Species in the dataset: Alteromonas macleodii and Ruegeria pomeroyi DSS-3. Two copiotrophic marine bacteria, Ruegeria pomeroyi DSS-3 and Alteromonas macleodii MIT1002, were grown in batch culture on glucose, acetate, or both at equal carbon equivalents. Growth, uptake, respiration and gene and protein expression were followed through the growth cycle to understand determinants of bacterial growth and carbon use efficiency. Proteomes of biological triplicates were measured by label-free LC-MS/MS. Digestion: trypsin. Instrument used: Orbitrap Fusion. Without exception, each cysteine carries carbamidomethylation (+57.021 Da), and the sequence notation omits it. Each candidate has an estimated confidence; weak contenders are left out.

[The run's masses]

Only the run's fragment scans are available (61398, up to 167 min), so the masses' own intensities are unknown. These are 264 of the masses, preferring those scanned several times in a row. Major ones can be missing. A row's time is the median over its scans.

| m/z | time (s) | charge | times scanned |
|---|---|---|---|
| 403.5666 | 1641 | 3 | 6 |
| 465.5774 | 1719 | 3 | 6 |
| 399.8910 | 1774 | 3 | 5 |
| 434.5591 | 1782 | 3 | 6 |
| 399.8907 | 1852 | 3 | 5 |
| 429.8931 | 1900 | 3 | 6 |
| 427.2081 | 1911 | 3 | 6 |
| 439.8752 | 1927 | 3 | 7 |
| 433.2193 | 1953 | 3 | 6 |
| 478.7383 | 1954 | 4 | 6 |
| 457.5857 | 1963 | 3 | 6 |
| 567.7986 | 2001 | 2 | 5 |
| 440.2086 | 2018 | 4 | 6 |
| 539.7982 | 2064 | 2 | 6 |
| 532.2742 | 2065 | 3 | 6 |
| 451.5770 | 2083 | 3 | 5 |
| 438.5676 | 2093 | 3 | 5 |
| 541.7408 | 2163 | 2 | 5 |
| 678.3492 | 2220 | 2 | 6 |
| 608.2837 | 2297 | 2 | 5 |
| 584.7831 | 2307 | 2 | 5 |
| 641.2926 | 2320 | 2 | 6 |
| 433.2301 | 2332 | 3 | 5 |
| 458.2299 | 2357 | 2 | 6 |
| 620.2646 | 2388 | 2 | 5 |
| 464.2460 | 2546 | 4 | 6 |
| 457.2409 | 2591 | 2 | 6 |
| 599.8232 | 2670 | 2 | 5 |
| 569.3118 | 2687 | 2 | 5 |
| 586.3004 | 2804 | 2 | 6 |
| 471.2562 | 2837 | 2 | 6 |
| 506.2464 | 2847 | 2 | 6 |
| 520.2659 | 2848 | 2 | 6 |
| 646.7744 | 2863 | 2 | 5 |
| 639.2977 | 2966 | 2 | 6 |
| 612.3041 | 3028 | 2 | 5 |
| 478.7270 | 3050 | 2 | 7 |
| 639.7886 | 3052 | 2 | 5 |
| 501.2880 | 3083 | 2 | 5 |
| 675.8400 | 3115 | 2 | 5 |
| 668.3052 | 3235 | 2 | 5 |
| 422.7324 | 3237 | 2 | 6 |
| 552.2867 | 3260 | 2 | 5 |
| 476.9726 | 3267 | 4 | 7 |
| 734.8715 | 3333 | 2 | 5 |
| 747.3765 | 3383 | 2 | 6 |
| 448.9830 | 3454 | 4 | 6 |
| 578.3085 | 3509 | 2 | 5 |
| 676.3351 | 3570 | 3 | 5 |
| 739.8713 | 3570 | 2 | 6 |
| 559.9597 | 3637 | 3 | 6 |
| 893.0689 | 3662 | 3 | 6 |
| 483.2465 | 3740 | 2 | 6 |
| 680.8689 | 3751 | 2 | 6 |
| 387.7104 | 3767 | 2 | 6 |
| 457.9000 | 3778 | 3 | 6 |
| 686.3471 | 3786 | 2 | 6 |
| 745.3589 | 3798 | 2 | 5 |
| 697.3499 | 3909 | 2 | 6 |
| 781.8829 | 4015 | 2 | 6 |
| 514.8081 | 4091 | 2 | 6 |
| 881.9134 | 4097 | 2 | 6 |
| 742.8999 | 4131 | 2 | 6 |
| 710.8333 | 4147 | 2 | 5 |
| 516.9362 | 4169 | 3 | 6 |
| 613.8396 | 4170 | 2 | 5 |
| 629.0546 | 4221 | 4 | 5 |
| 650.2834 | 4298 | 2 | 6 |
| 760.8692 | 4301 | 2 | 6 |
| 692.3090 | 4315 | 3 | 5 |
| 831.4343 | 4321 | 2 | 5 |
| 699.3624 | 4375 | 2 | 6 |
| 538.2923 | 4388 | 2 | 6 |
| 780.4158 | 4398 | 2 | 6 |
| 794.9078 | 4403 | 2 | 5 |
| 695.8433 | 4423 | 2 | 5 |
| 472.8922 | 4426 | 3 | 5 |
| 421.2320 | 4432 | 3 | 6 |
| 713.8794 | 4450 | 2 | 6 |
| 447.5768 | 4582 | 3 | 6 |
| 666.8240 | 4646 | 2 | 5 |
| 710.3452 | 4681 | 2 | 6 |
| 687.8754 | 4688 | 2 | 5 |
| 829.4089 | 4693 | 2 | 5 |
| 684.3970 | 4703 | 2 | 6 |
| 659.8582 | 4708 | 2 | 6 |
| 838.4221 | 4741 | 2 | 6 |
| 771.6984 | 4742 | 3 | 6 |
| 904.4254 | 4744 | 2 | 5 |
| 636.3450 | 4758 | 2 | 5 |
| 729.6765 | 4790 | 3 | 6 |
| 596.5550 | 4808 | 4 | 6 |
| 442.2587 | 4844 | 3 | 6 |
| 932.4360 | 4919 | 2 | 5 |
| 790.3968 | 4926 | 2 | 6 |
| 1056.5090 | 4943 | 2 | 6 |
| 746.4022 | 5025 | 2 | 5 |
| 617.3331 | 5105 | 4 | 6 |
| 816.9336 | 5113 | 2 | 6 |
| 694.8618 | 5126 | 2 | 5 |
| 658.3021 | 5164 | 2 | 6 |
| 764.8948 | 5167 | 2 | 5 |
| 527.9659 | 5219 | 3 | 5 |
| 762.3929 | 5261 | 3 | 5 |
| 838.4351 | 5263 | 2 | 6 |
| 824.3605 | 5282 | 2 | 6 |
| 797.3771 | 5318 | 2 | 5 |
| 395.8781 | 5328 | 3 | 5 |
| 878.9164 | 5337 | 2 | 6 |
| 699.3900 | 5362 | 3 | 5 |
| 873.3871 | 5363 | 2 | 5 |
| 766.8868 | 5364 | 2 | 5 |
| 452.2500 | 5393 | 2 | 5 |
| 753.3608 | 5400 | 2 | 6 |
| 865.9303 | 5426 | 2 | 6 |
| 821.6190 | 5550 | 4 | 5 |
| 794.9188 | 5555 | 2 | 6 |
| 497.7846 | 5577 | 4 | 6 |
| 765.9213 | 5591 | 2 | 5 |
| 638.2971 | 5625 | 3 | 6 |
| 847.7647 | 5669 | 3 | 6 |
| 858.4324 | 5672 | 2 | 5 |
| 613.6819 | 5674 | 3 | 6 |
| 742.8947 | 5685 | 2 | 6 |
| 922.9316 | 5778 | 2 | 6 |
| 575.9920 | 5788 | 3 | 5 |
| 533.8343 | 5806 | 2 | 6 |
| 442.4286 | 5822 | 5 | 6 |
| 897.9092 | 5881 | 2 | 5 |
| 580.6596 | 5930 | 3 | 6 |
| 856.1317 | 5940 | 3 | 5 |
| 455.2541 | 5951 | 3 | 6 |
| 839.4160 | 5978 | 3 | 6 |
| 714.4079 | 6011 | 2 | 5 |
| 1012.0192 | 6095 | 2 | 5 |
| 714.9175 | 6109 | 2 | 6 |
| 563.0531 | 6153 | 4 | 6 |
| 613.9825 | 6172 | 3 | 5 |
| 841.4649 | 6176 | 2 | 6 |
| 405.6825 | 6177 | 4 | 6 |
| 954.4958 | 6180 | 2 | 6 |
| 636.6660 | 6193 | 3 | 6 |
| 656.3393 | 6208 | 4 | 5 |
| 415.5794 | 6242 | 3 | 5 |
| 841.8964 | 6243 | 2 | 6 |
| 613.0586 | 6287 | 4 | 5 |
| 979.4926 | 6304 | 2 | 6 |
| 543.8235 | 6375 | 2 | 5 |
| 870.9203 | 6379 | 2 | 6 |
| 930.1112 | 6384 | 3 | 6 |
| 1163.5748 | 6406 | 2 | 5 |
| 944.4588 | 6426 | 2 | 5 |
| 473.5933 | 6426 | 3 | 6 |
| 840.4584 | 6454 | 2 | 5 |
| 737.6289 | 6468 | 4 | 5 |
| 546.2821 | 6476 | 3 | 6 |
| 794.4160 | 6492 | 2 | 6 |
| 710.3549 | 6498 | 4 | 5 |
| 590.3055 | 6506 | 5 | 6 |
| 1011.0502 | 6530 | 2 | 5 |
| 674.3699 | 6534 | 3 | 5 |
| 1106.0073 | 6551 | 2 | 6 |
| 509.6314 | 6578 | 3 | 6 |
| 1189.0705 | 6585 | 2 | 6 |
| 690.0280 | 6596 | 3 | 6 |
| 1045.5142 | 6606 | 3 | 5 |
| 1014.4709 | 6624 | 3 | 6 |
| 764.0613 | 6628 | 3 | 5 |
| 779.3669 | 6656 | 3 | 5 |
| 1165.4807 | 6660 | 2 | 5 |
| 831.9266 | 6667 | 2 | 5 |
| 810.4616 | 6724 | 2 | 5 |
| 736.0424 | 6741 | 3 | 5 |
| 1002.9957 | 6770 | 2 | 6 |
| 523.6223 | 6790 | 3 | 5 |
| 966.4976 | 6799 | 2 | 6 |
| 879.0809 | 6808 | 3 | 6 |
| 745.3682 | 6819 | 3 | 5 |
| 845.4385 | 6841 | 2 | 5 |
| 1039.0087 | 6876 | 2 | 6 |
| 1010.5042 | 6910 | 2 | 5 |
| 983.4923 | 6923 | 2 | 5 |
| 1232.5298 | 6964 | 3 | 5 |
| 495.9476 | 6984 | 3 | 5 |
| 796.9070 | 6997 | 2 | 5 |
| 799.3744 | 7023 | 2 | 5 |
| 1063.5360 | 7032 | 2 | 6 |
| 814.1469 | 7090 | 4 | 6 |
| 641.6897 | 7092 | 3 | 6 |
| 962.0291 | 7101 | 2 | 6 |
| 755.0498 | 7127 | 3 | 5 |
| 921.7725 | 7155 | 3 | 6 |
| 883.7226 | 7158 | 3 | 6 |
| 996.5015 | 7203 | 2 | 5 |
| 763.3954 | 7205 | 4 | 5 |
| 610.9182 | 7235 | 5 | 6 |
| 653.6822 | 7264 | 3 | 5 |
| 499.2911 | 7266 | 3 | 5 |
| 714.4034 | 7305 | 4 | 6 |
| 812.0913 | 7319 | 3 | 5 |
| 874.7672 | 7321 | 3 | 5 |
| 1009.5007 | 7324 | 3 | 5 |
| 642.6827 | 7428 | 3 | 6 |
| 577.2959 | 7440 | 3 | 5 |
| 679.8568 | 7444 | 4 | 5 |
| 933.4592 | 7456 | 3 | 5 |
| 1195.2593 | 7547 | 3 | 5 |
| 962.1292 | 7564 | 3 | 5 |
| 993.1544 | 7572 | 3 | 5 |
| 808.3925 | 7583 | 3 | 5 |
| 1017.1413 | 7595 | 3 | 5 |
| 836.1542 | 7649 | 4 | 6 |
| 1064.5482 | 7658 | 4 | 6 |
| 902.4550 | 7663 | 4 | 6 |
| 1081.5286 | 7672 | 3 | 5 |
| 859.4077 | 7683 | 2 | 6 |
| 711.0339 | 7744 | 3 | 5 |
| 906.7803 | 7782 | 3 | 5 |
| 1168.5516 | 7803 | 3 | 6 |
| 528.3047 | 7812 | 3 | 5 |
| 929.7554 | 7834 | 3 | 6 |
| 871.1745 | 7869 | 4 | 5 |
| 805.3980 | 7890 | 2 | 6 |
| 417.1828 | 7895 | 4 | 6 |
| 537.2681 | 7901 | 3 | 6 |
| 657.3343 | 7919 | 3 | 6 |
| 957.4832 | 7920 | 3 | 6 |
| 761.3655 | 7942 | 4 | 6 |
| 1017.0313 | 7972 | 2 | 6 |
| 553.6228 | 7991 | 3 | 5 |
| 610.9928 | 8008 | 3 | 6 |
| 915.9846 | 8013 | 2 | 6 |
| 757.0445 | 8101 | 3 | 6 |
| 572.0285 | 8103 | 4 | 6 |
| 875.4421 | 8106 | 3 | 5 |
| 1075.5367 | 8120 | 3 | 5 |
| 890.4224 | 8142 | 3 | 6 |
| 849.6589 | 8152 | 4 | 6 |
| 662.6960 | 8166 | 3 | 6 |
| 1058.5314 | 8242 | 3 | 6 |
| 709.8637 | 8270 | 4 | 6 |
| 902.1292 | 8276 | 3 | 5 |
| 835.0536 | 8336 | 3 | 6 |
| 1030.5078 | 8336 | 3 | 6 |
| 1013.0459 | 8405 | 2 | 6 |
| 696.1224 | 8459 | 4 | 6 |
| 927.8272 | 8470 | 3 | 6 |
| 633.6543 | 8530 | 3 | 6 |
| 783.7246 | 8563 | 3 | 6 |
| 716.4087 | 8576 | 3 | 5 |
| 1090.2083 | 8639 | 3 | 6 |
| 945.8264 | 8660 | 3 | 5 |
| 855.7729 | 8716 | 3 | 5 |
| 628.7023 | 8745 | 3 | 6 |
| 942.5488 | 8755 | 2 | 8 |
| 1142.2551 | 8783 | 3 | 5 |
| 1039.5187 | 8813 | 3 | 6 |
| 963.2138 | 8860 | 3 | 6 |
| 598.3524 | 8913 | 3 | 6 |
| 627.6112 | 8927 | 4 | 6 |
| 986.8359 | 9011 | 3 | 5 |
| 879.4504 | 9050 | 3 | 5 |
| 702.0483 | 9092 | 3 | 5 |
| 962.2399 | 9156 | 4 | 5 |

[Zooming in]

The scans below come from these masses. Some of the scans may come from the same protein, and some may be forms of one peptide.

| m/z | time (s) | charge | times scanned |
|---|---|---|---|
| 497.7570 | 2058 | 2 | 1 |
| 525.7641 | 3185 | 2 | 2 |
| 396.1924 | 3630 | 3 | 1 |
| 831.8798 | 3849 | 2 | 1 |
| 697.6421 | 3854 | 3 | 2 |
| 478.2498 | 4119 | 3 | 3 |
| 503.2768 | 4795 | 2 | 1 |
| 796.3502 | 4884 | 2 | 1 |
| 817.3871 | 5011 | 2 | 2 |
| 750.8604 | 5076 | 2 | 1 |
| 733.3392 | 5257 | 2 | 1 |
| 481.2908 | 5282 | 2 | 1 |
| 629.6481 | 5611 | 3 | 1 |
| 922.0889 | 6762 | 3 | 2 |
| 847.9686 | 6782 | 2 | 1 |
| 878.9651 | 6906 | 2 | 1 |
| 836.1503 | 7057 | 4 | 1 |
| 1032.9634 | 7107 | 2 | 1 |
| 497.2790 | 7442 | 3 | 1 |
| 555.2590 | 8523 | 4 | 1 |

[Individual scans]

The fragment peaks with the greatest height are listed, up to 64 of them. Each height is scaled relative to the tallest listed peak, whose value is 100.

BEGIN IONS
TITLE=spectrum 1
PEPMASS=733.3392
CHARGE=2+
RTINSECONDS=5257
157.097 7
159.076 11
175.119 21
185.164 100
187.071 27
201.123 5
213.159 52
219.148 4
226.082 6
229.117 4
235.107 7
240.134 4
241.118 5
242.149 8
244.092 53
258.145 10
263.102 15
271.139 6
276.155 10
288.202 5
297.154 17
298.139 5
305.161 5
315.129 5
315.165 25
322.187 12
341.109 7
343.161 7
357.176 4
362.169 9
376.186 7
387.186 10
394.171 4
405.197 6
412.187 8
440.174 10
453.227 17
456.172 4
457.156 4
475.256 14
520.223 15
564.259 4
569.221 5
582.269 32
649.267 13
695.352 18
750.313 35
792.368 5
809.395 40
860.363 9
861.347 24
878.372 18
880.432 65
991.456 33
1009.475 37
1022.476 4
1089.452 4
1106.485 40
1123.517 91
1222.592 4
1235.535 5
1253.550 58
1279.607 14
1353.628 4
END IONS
Top hit: GEGVNEANIEMFR
Confidence: 99%
Source protein: 6-aminohexanoate-dimer hydrolase, putative (SPO0810, Q5LV92)
Peak assignments: {"157.097": "internal-GV", "159.076": "a2", "175.119": "y1", "187.071": "b2", "226.082": "b3-H2O", "244.092": "b3", "271.139": "internal-GVN", "305.161": "y2-NH3", "315.129": "internal-NEA", "315.165": "a4", "322.187": "y2", "343.161": "b4", "357.176": "internal-NIE", "405.197": "y6(2+)", "440.174": "b5-NH3", "453.227": "y3", "564.259": "y4-H2O", "569.221": "b6-NH3", "582.269": "y4", "695.352": "y5", "792.368": "y6-NH3", "809.395": "y6", "880.432": "y7", "991.456": "y8-H2O", "1009.475": "y8", "1106.485": "y9-NH3", "1123.517": "y9", "1222.592": "y10", "1279.607": "y11"}
Likely also present: LVFDIQTEDEEK (2+), giving b2 213.159, y2 276.155, b4 475.256, y4 520.223, y5 649.267, y6 750.313, y7 878.372, y10 1253.550

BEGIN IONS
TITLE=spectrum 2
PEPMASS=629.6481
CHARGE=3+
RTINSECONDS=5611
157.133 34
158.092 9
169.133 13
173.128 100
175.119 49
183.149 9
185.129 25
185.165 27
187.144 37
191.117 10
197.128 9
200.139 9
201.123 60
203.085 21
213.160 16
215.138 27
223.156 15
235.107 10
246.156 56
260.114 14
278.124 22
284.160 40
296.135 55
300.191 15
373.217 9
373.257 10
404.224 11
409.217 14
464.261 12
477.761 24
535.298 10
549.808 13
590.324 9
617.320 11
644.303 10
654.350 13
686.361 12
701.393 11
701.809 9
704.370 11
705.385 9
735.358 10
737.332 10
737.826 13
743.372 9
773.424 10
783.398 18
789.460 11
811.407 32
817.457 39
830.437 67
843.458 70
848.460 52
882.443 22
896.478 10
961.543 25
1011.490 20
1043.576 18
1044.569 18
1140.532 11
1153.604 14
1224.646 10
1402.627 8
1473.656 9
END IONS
Top hit: no peptide assigned

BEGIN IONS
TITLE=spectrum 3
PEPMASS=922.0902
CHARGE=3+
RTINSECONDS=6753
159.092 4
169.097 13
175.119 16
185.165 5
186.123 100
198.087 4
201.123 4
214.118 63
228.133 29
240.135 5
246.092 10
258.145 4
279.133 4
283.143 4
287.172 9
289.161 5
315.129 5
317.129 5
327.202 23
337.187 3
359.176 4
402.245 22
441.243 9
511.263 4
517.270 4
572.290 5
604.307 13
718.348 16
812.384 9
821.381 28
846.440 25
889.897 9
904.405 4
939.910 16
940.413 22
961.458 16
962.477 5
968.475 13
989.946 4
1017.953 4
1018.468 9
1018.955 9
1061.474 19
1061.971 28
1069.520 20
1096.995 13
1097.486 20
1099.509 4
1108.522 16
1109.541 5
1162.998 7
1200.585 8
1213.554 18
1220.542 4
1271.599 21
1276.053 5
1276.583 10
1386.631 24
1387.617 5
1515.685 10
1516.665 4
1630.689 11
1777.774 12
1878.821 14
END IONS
Top hit: NVLNMASGVTFDEDYFDKNSDINR
Confidence: 99%
Source protein: 6-aminohexanoate-dimer hydrolase, putative (SPO0810, Q5LV92)
Peak assignments: {"175.119": "y1", "186.123": "a2", "201.123": "internal-VT", "214.118": "b2", "228.133": "internal-LN", "240.135": "internal-GVT-H2O", "246.092": "internal-NM", "258.145": "internal-GVT", "289.161": "y2", "317.129": "internal-NMA", "327.202": "b3", "359.176": "internal-LNM", "402.245": "y3", "441.243": "b4", "517.270": "y4", "572.290": "b5", "604.307": "y5", "718.348": "y6", "846.440": "y7", "939.910": "y15(2+)", "940.413": "y15(2+) 13C", "961.458": "y8", "1017.953": "y17(2+)", "1061.474": "y18(2+)", "1061.971": "y18(2+) 13C", "1096.995": "y19(2+)", "1108.522": "y9", "1271.599": "y10", "1276.053": "y22(2+)", "1386.631": "y11", "1515.685": "y12", "1630.689": "y13", "1777.774": "y14", "1878.821": "y15"}

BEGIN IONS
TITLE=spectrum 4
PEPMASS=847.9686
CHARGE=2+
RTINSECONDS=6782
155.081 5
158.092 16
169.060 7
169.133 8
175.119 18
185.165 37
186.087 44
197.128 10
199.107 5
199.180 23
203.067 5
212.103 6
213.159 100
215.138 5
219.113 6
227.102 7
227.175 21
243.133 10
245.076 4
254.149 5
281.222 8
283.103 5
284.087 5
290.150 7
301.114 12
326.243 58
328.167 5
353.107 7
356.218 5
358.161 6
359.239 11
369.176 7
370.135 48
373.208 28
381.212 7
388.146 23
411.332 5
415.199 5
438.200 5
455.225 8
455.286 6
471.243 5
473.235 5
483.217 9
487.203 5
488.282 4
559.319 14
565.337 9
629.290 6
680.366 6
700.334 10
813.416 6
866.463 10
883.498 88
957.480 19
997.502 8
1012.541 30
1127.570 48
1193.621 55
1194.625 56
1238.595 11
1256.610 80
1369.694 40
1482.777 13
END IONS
Top hit: VLLIEDEPNIAEAIR
Confidence: 99%
Source protein: Response regulator (SPO1023, Q5LUN0)
Peak assignments: {"158.092": "y1-NH3", "175.119": "y1", "185.165": "a2", "199.107": "internal-EP-CO", "199.180": "internal-LL-CO", "212.103": "internal-PN", "213.159": "b2", "215.138": "internal-IE-CO", "227.102": "internal-EP", "227.175": "internal-LL", "243.133": "internal-IE", "245.076": "internal-ED", "326.243": "b3", "356.218": "internal-LIE", "358.161": "internal-IED", "359.239": "y3", "471.243": "internal-LIED", "487.203": "internal-IEDE", "488.282": "y4", "559.319": "y5", "883.498": "y8", "1012.541": "y9", "1127.570": "y10", "1238.595": "y11-H2O", "1256.610": "y11", "1369.694": "y12", "1482.777": "y13"}
Likely also present: NADSIPVMSVDAISFK (2+), giving b2 186.087, b3 301.114, y3 381.212, b4 388.146, y5 565.337, y8 866.463, y9 997.502, y11 1193.621

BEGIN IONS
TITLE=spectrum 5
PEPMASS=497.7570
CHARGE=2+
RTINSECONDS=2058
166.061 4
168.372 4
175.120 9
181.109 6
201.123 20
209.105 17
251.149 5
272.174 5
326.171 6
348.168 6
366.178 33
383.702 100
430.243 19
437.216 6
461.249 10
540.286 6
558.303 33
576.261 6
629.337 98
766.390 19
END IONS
Top hit: DLHAQASRP
Confidence: 99%
Source protein: Response regulator (SPO1023, Q5LUN0)
Peak assignments: {"181.109": "internal-HA-CO", "201.123": "a2", "209.105": "internal-HA", "272.174": "y2", "348.168": "b3-H2O", "366.178": "b3", "383.702": "y7(2+)", "430.243": "y4", "437.216": "b4", "540.286": "y5-H2O", "558.303": "y5", "629.337": "y6", "766.390": "y7"}

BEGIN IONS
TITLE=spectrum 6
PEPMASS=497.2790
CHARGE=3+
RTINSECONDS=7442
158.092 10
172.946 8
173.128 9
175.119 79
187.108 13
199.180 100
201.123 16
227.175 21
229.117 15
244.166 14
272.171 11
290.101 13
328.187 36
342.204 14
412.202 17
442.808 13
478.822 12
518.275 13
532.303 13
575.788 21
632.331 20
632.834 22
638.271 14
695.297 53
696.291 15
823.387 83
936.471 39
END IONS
Top hit: LLLDVIKDEFER
Confidence: 99%
Source protein: Transcriptional regulator, MarR family (SPO1267, Q5LTZ3)
Peak assignments: {"158.092": "y1-NH3", "175.119": "y1", "199.180": "a2", "201.123": "internal-LD-CO", "227.175": "b2", "229.117": "internal-LD", "328.187": "internal-LDV", "342.204": "internal-LLD", "412.202": "y6(2+)", "518.275": "y8(2+)", "575.788": "y9(2+)", "632.331": "y10(2+)", "632.834": "y10(2+) 13C", "695.297": "y5", "823.387": "y6", "936.471": "y7"}

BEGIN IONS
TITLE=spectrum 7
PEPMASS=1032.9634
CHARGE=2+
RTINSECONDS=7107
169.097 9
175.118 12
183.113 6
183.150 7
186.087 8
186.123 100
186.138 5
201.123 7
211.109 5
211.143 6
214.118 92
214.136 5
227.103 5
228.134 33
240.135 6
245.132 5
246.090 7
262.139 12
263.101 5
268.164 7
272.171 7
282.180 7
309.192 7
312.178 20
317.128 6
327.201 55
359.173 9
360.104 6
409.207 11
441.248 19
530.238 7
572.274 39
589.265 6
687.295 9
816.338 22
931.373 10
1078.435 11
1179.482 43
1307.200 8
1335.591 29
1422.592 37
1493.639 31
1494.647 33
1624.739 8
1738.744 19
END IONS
Against scan 3, the neutral mass is about 699.34 Da lighter. The peaks in common include that scan's b2, b3 and b4. Shifted by that mass: scan 3's y10 to 572.274 (y4 here), y11 to 687.295 (y5 here), y12 to 816.338 (y6 here), y13 to 931.373 (y7 here), y14 to 1078.435 (y8 here).
Top hit: NVLNMASGVTFDEDYFDK
Confidence: 99%
Source protein: 6-aminohexanoate-dimer hydrolase, putative (SPO0810, Q5LV92)
Peak assignments: {"183.113": "internal-VT-H2O", "186.123": "a2", "201.123": "internal-VT", "214.118": "b2", "228.134": "internal-LN", "246.090": "internal-NM", "262.139": "y2", "263.101": "internal-FD", "309.192": "b3-H2O", "317.128": "internal-NMA", "327.201": "b3", "359.173": "internal-LNM", "360.104": "internal-DED", "409.207": "y3", "441.248": "b4", "572.274": "y4", "687.295": "y5", "816.338": "y6", "931.373": "y7", "1078.435": "y8", "1179.482": "y9", "1335.591": "y11", "1422.592": "y12", "1493.639": "b14", "1494.647": "b14 13C", "1738.744": "y15"}

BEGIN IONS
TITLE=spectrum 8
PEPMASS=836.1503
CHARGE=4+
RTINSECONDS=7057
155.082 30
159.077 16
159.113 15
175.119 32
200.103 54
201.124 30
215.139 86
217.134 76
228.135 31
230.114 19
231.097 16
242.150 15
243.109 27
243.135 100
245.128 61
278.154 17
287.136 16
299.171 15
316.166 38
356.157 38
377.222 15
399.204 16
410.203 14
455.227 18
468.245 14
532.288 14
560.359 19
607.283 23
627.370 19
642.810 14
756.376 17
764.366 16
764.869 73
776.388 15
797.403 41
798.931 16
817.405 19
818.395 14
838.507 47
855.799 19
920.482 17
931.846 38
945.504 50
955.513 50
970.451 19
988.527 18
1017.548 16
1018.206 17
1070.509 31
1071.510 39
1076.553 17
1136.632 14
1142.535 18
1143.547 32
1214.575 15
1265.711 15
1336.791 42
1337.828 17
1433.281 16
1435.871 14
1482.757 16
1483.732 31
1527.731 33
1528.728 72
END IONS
Top hit: no peptide assigned

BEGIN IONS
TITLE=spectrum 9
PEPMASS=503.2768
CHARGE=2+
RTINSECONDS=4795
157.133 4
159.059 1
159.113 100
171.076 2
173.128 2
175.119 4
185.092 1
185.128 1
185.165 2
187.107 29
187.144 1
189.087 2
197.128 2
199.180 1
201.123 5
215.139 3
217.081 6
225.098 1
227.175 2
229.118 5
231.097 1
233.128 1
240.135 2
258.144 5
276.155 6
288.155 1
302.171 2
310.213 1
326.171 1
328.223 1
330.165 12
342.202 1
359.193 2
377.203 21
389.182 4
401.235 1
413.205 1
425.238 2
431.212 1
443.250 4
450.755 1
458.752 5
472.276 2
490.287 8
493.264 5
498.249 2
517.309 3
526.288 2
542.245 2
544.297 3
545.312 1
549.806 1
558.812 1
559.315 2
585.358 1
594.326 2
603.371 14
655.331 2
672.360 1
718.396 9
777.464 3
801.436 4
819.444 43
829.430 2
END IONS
Top hit: SVTDLLTEK
Confidence: 99%
Source protein: 6-aminohexanoate-dimer hydrolase, putative (SPO0810, Q5LV92)
Peak assignments: {"159.113": "a2", "173.128": "internal-VT-CO", "187.107": "b2", "187.144": "internal-LT-CO", "189.087": "internal-TD-CO", "197.128": "internal-LT-H2O", "199.180": "internal-LL-CO", "201.123": "internal-VT", "215.139": "internal-LT", "217.081": "internal-TD", "227.175": "internal-LL", "229.118": "internal-DL", "231.097": "internal-TE", "258.144": "y2-H2O", "276.155": "y2", "288.155": "b3", "310.213": "internal-LLT-H2O", "328.223": "internal-LLT", "330.165": "internal-TDL", "342.202": "internal-DLL", "359.193": "y3-H2O", "377.203": "y3", "443.250": "internal-TDLL", "450.755": "y8-H2O(2+)", "472.276": "y4-H2O", "490.287": "y4", "585.358": "y5-H2O", "603.371": "y5", "718.396": "y6", "801.436": "y7-H2O", "819.444": "y7"}

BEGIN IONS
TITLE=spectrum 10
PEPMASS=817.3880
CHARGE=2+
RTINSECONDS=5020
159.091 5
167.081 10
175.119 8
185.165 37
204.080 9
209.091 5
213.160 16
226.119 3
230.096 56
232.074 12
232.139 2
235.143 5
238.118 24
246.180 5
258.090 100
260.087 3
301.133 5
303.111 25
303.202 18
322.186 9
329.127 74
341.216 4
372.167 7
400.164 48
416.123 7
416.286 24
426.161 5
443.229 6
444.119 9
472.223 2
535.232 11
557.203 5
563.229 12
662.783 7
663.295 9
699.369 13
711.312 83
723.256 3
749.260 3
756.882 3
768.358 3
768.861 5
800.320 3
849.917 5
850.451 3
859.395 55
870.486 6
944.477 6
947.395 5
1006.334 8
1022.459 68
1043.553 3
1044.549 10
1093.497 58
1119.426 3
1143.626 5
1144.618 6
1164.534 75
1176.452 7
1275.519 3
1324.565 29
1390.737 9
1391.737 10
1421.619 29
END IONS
Top hit: unidentified

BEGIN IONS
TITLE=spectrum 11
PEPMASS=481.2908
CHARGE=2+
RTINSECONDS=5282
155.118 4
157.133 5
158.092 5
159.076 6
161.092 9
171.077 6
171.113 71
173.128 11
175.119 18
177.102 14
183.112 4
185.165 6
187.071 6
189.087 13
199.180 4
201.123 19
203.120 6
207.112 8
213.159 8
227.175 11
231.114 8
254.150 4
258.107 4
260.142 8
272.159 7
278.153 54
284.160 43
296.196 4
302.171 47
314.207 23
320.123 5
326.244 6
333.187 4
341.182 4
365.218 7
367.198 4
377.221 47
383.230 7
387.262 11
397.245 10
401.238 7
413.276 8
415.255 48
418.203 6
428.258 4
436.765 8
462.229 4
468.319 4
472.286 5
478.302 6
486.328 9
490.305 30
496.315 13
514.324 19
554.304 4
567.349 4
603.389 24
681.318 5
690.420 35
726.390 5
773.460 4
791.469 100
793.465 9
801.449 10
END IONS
Top hit: AVTSLLVMK
Confidence: 99%
Source protein: 6-aminohexanoate-dimer hydrolase, putative (SPO0810, Q5LV92)
Peak assignments: {"161.092": "internal-TS-CO", "171.077": "internal-TS-H2O", "171.113": "b2", "173.128": "internal-VT-CO", "183.112": "internal-VT-H2O", "185.165": "internal-LV-CO", "189.087": "internal-TS", "199.180": "internal-LL-CO", "201.123": "internal-VT", "203.120": "internal-VM-CO", "213.159": "internal-LV", "227.175": "internal-LL", "231.114": "internal-VM", "254.150": "b3-H2O", "260.142": "y2-H2O", "272.159": "b3", "278.153": "y2", "284.160": "internal-TSL-H2O", "296.196": "internal-SLL-H2O", "302.171": "internal-TSL", "314.207": "internal-SLL", "326.244": "internal-LLV", "341.182": "b4-H2O", "377.221": "y3", "401.238": "internal-VTSL", "413.276": "internal-SLLV", "415.255": "internal-TSLL", "436.765": "y8-H2O(2+)", "490.305": "y4", "567.349": "b6-H2O", "603.389": "y5", "690.420": "y6", "773.460": "y7-H2O", "791.469": "y7"}

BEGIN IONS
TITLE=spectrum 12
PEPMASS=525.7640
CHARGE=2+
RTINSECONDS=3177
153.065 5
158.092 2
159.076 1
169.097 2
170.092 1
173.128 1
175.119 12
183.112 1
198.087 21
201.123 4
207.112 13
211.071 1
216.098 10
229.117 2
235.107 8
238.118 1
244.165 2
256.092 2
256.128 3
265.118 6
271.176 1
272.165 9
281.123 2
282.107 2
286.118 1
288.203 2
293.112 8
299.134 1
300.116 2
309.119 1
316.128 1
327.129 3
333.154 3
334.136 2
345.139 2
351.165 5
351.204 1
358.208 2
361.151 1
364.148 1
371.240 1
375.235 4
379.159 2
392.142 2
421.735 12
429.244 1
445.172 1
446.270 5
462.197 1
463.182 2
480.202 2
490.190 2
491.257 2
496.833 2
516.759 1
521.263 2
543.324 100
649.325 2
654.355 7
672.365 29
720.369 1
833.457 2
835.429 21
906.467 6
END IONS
Top hit: GSAYEPASIR
Confidence: 99%
Source protein: 6-aminohexanoate-dimer hydrolase, putative (SPO0810, Q5LV92)
Peak assignments: {"158.092": "y1-NH3", "159.076": "internal-SA", "169.097": "internal-PA", "173.128": "internal-SI-CO", "175.119": "y1", "183.112": "internal-SI-H2O", "198.087": "b3-H2O", "201.123": "internal-SI", "207.112": "internal-AY-CO", "216.098": "b3", "235.107": "internal-AY", "238.118": "internal-PAS-H2O", "256.128": "internal-PAS", "265.118": "internal-YE-CO", "271.176": "y2-NH3", "272.165": "y5(2+)", "288.203": "y2", "293.112": "internal-YE", "351.165": "a4", "358.208": "y3-NH3", "361.151": "b4-H2O", "364.148": "internal-AYE", "375.235": "y3", "379.159": "b4", "429.244": "y4-NH3", "446.270": "y4", "490.190": "b5-H2O", "516.759": "p-H2O(2+)", "543.324": "y5", "654.355": "y6-H2O", "672.365": "y6", "835.429": "y7", "906.467": "y8"}

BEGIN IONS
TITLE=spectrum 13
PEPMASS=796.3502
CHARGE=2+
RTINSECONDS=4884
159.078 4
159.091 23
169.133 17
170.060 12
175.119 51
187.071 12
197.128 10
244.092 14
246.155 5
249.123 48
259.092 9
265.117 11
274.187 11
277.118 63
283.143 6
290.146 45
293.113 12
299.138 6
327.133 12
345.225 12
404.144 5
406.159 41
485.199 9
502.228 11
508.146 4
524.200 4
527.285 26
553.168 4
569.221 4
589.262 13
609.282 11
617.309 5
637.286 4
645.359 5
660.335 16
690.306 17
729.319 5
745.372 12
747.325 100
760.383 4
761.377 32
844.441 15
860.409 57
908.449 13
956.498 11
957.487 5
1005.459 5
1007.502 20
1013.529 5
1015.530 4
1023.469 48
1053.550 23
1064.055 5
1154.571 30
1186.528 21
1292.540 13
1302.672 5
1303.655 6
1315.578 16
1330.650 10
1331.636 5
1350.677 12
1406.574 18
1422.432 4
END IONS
Top hit: FEEYYLGTSPDDR
Confidence: 99%
Source protein: 6-aminohexanoate-dimer hydrolase, putative (SPO0810, Q5LV92)
Peak assignments: {"175.119": "y1", "249.123": "a2", "259.092": "internal-EE", "265.117": "internal-EY-CO", "277.118": "b2", "290.146": "y2", "293.113": "internal-EY", "299.138": "internal-YY-CO", "327.133": "internal-YY", "406.159": "b3", "485.199": "y4-NH3", "502.228": "y4", "569.221": "b4", "589.262": "y5", "690.306": "y6", "729.319": "y7-H2O", "747.325": "y7", "860.409": "y8", "1005.459": "y9-H2O", "1023.469": "y9", "1186.528": "y10", "1315.578": "y11"}
Likely also present: GEAPNTERPGAHLPPVDLEEVR (3+), giving b2 187.071, y2 274.187, y5 645.359, y6 760.383, y8 956.498, y9 1053.550, b13 1330.650

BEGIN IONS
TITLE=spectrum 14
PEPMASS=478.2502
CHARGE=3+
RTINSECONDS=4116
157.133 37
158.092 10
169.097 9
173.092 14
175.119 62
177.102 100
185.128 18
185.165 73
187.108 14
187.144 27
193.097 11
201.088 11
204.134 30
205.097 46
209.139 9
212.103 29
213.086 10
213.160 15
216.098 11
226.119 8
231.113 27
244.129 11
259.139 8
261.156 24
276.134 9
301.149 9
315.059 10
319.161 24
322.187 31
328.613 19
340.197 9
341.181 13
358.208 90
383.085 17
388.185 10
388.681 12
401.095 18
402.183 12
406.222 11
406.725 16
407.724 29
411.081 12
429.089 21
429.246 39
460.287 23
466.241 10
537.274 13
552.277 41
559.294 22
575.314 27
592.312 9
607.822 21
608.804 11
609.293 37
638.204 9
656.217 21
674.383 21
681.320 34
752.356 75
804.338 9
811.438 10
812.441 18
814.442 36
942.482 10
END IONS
Top hit: ALATFDPEGEKVR
Confidence: 90%
Source protein: Membrane protein, putative (SPO1630, Q5LSY4)
Peak assignments: {"157.133": "a2", "158.092": "y1-NH3", "175.119": "y1", "185.128": "b2", "407.724": "y7(2+)", "814.442": "y7"}
Likely also present: GFAETEFR (2+), giving b2 205.097, b3 276.134, y2 322.187, y4 552.277, y5 681.320, y6 752.356

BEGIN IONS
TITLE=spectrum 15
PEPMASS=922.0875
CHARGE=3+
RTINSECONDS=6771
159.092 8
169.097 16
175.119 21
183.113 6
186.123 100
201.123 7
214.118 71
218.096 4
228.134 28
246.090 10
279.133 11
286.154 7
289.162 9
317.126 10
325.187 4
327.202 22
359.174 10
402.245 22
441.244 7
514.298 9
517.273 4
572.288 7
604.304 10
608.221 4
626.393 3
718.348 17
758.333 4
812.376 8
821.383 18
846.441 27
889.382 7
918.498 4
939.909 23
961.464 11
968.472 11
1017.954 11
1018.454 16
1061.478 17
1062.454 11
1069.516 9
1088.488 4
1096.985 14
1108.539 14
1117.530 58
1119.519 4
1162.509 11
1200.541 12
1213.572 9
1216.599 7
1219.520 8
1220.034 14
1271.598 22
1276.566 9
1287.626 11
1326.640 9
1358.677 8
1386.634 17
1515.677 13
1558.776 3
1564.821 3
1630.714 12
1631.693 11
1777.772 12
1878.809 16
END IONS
The same precursor as scan 3 and at about the same time. The peaks in common include that scan's y12, y13, y14, y15, y15(2+), y17(2+), y18(2+) and y19(2+).
Top hit: NVLNMASGVTFDEDYFDKNSDINR
Confidence: 99%
Source protein: 6-aminohexanoate-dimer hydrolase, putative (SPO0810, Q5LV92)
Peak assignments: {"175.119": "y1", "183.113": "internal-VT-H2O", "186.123": "a2", "201.123": "internal-VT", "214.118": "b2", "218.096": "internal-NM-CO", "228.134": "internal-LN", "246.090": "internal-NM", "289.162": "y2", "317.126": "internal-NMA", "327.202": "b3", "359.174": "internal-LNM", "402.245": "y3", "441.244": "b4", "517.273": "y4", "572.288": "b5", "604.304": "y5", "718.348": "y6", "758.333": "y12(2+)", "846.441": "y7", "889.382": "y14(2+)", "939.909": "y15(2+)", "961.464": "y8", "1017.954": "y17(2+)", "1018.454": "y17(2+) 13C", "1061.478": "y18(2+)", "1088.488": "y19-NH3(2+)", "1096.985": "y19(2+)", "1108.539": "y9", "1117.530": "b11-NH3", "1162.509": "y20(2+)", "1219.520": "y21(2+)", "1271.598": "y10", "1386.634": "y11", "1515.677": "y12", "1630.714": "y13", "1777.772": "y14", "1878.809": "y15"}

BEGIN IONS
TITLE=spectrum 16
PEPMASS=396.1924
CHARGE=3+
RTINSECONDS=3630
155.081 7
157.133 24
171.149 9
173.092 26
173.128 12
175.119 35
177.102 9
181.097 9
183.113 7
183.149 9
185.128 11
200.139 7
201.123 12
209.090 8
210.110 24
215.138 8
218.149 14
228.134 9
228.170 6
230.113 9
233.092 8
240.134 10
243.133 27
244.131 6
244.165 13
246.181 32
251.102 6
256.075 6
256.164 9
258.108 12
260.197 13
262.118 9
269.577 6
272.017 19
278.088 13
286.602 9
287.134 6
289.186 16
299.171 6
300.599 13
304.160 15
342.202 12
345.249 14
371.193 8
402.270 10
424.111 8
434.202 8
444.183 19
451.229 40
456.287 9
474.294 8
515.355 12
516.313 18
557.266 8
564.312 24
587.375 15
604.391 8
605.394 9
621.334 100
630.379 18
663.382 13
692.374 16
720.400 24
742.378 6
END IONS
Top hit: none found
Several fragments fit a peptide of similar m/z: AGFNLAAK (2+), giving y2 218.149, y3 289.186, y4 402.270, y5 516.313, y6 663.382, y7 720.400

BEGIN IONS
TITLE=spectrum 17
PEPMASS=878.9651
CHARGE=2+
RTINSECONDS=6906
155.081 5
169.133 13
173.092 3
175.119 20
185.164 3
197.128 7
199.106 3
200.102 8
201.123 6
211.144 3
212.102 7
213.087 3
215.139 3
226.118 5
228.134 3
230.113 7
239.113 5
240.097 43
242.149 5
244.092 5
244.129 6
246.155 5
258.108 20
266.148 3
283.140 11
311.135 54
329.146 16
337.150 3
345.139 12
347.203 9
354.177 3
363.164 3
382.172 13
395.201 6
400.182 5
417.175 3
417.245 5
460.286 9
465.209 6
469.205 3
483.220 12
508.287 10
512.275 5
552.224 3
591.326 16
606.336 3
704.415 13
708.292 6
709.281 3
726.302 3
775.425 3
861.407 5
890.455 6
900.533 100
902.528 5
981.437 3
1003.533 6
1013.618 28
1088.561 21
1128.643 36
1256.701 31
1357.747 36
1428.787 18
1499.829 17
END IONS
Top hit: EQAATQDLPVLMLTAR
Confidence: 99%
Source protein: Response regulator (SPO1023, Q5LUN0)
Peak assignments: {"155.081": "internal-AT-H2O", "169.133": "internal-PV-CO", "173.092": "internal-AT", "175.119": "y1", "197.128": "internal-PV", "200.102": "internal-QA", "211.144": "internal-LP", "215.139": "internal-LT", "226.118": "internal-AAT-H2O", "230.113": "a2", "240.097": "b2-H2O", "244.092": "internal-QD", "244.129": "internal-AAT", "246.155": "y2", "258.108": "b2", "311.135": "b3-H2O", "329.146": "b3", "345.139": "internal-TQD", "347.203": "y3", "382.172": "b4-H2O", "400.182": "b4", "460.286": "y4", "483.220": "b5-H2O", "591.326": "y5", "704.415": "y6", "726.302": "b7-H2O", "900.533": "y8", "1013.618": "y9", "1128.643": "y10", "1256.701": "y11", "1357.747": "y12", "1428.787": "y13", "1499.829": "y14"}

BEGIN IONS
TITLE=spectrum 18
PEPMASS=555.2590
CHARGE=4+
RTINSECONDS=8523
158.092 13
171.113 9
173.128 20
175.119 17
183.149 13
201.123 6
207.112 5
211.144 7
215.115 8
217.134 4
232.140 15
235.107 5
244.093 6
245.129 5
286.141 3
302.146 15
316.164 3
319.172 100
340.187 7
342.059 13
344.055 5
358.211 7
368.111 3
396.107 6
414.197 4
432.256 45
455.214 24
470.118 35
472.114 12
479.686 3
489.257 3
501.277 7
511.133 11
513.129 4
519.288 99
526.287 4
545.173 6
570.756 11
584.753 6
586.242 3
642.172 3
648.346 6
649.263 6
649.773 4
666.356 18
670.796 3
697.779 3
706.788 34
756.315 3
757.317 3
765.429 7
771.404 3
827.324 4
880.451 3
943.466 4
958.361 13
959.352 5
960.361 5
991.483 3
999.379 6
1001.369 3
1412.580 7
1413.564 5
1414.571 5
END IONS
Top hit: none found

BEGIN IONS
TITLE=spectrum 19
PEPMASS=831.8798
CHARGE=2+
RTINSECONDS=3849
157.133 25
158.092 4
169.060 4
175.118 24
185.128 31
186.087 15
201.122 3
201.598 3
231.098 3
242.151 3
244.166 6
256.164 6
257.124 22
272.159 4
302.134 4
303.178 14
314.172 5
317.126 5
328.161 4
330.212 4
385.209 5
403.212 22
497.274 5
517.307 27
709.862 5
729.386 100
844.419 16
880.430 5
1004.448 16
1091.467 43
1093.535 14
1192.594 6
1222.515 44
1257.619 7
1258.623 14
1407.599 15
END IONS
Top hit: ALAGQMSCDPDTIQR
Confidence: 99%
Source protein: TraD/TraG TraM recognition site domain-containing protein (SPO1230, Q5LU28)
Peak assignments: {"157.133": "a2", "158.092": "y1-NH3", "175.118": "y1", "185.128": "b2", "186.087": "internal-GQ", "242.151": "internal-IQ", "256.164": "b3", "257.124": "internal-AGQ", "303.178": "y2", "317.126": "internal-GQM", "517.307": "y4", "729.386": "y6", "844.419": "y7", "1004.448": "y8", "1091.467": "y9", "1222.515": "y10", "1407.599": "y12"}

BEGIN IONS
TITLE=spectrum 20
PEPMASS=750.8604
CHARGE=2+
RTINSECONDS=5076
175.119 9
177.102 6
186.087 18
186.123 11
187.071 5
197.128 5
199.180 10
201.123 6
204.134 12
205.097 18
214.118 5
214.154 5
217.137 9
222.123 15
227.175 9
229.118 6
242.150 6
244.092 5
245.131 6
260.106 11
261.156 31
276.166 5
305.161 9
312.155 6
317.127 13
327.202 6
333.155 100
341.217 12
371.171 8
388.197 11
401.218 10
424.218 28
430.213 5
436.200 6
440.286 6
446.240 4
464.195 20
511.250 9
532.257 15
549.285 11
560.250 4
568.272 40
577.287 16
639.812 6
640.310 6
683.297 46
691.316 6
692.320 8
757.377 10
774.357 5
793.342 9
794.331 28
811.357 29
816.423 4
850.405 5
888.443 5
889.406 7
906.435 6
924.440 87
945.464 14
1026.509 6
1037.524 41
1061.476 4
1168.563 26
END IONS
Top hit: FGQMILQDGSYGGK
Confidence: 99%
Source protein: 6-aminohexanoate-dimer hydrolase, putative (SPO0810, Q5LV92)
Peak assignments: {"177.102": "a2", "186.087": "internal-GQ", "186.123": "y2-H2O", "199.180": "internal-IL-CO", "204.134": "y2", "205.097": "b2", "214.154": "internal-LQ-CO", "217.137": "internal-MI-CO", "227.175": "internal-IL", "242.150": "internal-LQ", "244.092": "internal-QD", "245.131": "internal-MI", "260.106": "internal-QM", "261.156": "y3", "305.161": "a3", "317.127": "internal-GQM", "333.155": "b3", "424.218": "y4", "430.213": "internal-GQMI", "436.200": "a4", "464.195": "b4", "511.250": "y5", "560.250": "b5-NH3", "568.272": "y6", "639.812": "y12-H2O(2+)", "640.310": "y12-H2O(2+) 13C", "683.297": "y7", "793.342": "y8-H2O", "794.331": "y8-NH3", "811.357": "y8", "906.435": "y9-H2O", "924.440": "y9", "1037.524": "y10", "1168.563": "y11"}

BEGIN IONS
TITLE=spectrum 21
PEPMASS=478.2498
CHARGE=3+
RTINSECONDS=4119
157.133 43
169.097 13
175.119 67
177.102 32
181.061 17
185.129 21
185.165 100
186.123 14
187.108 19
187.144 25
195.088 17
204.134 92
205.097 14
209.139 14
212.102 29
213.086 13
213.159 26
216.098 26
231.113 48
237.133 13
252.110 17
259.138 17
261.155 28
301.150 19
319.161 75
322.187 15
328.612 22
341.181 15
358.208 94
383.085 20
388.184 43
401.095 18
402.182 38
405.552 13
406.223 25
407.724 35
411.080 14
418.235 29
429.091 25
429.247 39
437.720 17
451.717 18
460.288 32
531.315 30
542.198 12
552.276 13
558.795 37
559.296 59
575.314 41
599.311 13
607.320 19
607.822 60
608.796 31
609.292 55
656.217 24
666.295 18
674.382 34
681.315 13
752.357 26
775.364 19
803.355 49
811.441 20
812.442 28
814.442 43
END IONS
The same precursor as scan 14 and at about the same time. The peaks in common include scan 14's b2, y1, y7 and y7(2+).
Top hit: ALATFDPEGEKVR
Confidence: 90%
Source protein: Membrane protein, putative (SPO1630, Q5LSY4)
Peak assignments: {"157.133": "a2", "175.119": "y1", "185.129": "b2", "407.724": "y7(2+)", "814.442": "y7"}

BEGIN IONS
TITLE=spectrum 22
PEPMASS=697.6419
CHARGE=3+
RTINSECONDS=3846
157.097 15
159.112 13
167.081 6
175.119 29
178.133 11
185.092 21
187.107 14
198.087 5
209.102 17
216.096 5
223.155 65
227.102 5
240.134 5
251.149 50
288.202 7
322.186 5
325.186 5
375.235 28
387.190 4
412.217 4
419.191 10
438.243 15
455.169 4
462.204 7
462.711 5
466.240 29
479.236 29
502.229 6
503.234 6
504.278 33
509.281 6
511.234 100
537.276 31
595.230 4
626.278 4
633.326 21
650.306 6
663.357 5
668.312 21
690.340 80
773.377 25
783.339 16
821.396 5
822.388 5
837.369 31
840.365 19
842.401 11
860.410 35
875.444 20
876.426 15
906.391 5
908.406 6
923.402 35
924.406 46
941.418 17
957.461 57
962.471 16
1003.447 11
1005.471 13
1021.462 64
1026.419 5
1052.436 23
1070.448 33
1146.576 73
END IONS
Top hit: unidentified

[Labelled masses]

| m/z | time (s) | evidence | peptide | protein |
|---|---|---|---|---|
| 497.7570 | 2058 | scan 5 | DLHAQASRP | Response regulator (Q5LUN0) |
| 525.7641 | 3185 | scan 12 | GSAYEPASIR | 6-aminohexanoate-dimer hydrolase, putative (Q5LV92) |
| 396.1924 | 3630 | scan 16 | unlabelled | - |
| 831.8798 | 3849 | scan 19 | ALAGQMSCDPDTIQR | TraD/TraG TraM recognition site domain-containing protein (Q5LU28) |
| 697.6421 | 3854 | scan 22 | unlabelled | - |
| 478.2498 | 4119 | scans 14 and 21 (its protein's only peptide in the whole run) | ALATFDPEGEKVR | Membrane protein, putative (Q5LSY4) (rests on one peptide) |
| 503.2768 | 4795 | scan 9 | SVTDLLTEK | 6-aminohexanoate-dimer hydrolase, putative (Q5LV92) |
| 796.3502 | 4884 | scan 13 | FEEYYLGTSPDDR | 6-aminohexanoate-dimer hydrolase, putative (Q5LV92) |
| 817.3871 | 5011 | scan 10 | unlabelled | - |
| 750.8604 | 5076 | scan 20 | FGQMILQDGSYGGK | 6-aminohexanoate-dimer hydrolase, putative (Q5LV92) |
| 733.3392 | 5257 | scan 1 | GEGVNEANIEMFR | 6-aminohexanoate-dimer hydrolase, putative (Q5LV92) |
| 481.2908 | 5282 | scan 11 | AVTSLLVMK | 6-aminohexanoate-dimer hydrolase, putative (Q5LV92) |
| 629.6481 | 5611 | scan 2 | unlabelled | - |
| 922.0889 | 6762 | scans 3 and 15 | NVLNMASGVTFDEDYFDKNSDINR | 6-aminohexanoate-dimer hydrolase, putative (Q5LV92) |
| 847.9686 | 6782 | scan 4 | VLLIEDEPNIAEAIR | Response regulator (Q5LUN0) |
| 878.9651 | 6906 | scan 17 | EQAATQDLPVLMLTAR | Response regulator (Q5LUN0) |
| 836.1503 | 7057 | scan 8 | unlabelled | - |
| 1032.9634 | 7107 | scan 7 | NVLNMASGVTFDEDYFDK | 6-aminohexanoate-dimer hydrolase, putative (Q5LV92) |
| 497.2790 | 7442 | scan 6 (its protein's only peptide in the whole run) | LLLDVIKDEFER | Transcriptional regulator, MarR family (Q5LTZ3) (rests on one peptide) |
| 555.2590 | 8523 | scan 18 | unlabelled | - |

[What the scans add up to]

- Scans 1, 3, 7, 9, 11, 12, 13, 15 and 20: 8 peptides of 6-aminohexanoate-dimer hydrolase, putative (SPO0810, Q5LV92). These scans cover residues 91-99, 105-117, 157-190, 240-248, 285-298 and 369-381 of its 387 residues.
- Scans 4, 5 and 17: 3 peptides of Response regulator (SPO1023, Q5LUN0). These scans cover residues 5-19, 70-85 and 118-126 of its 126 residues.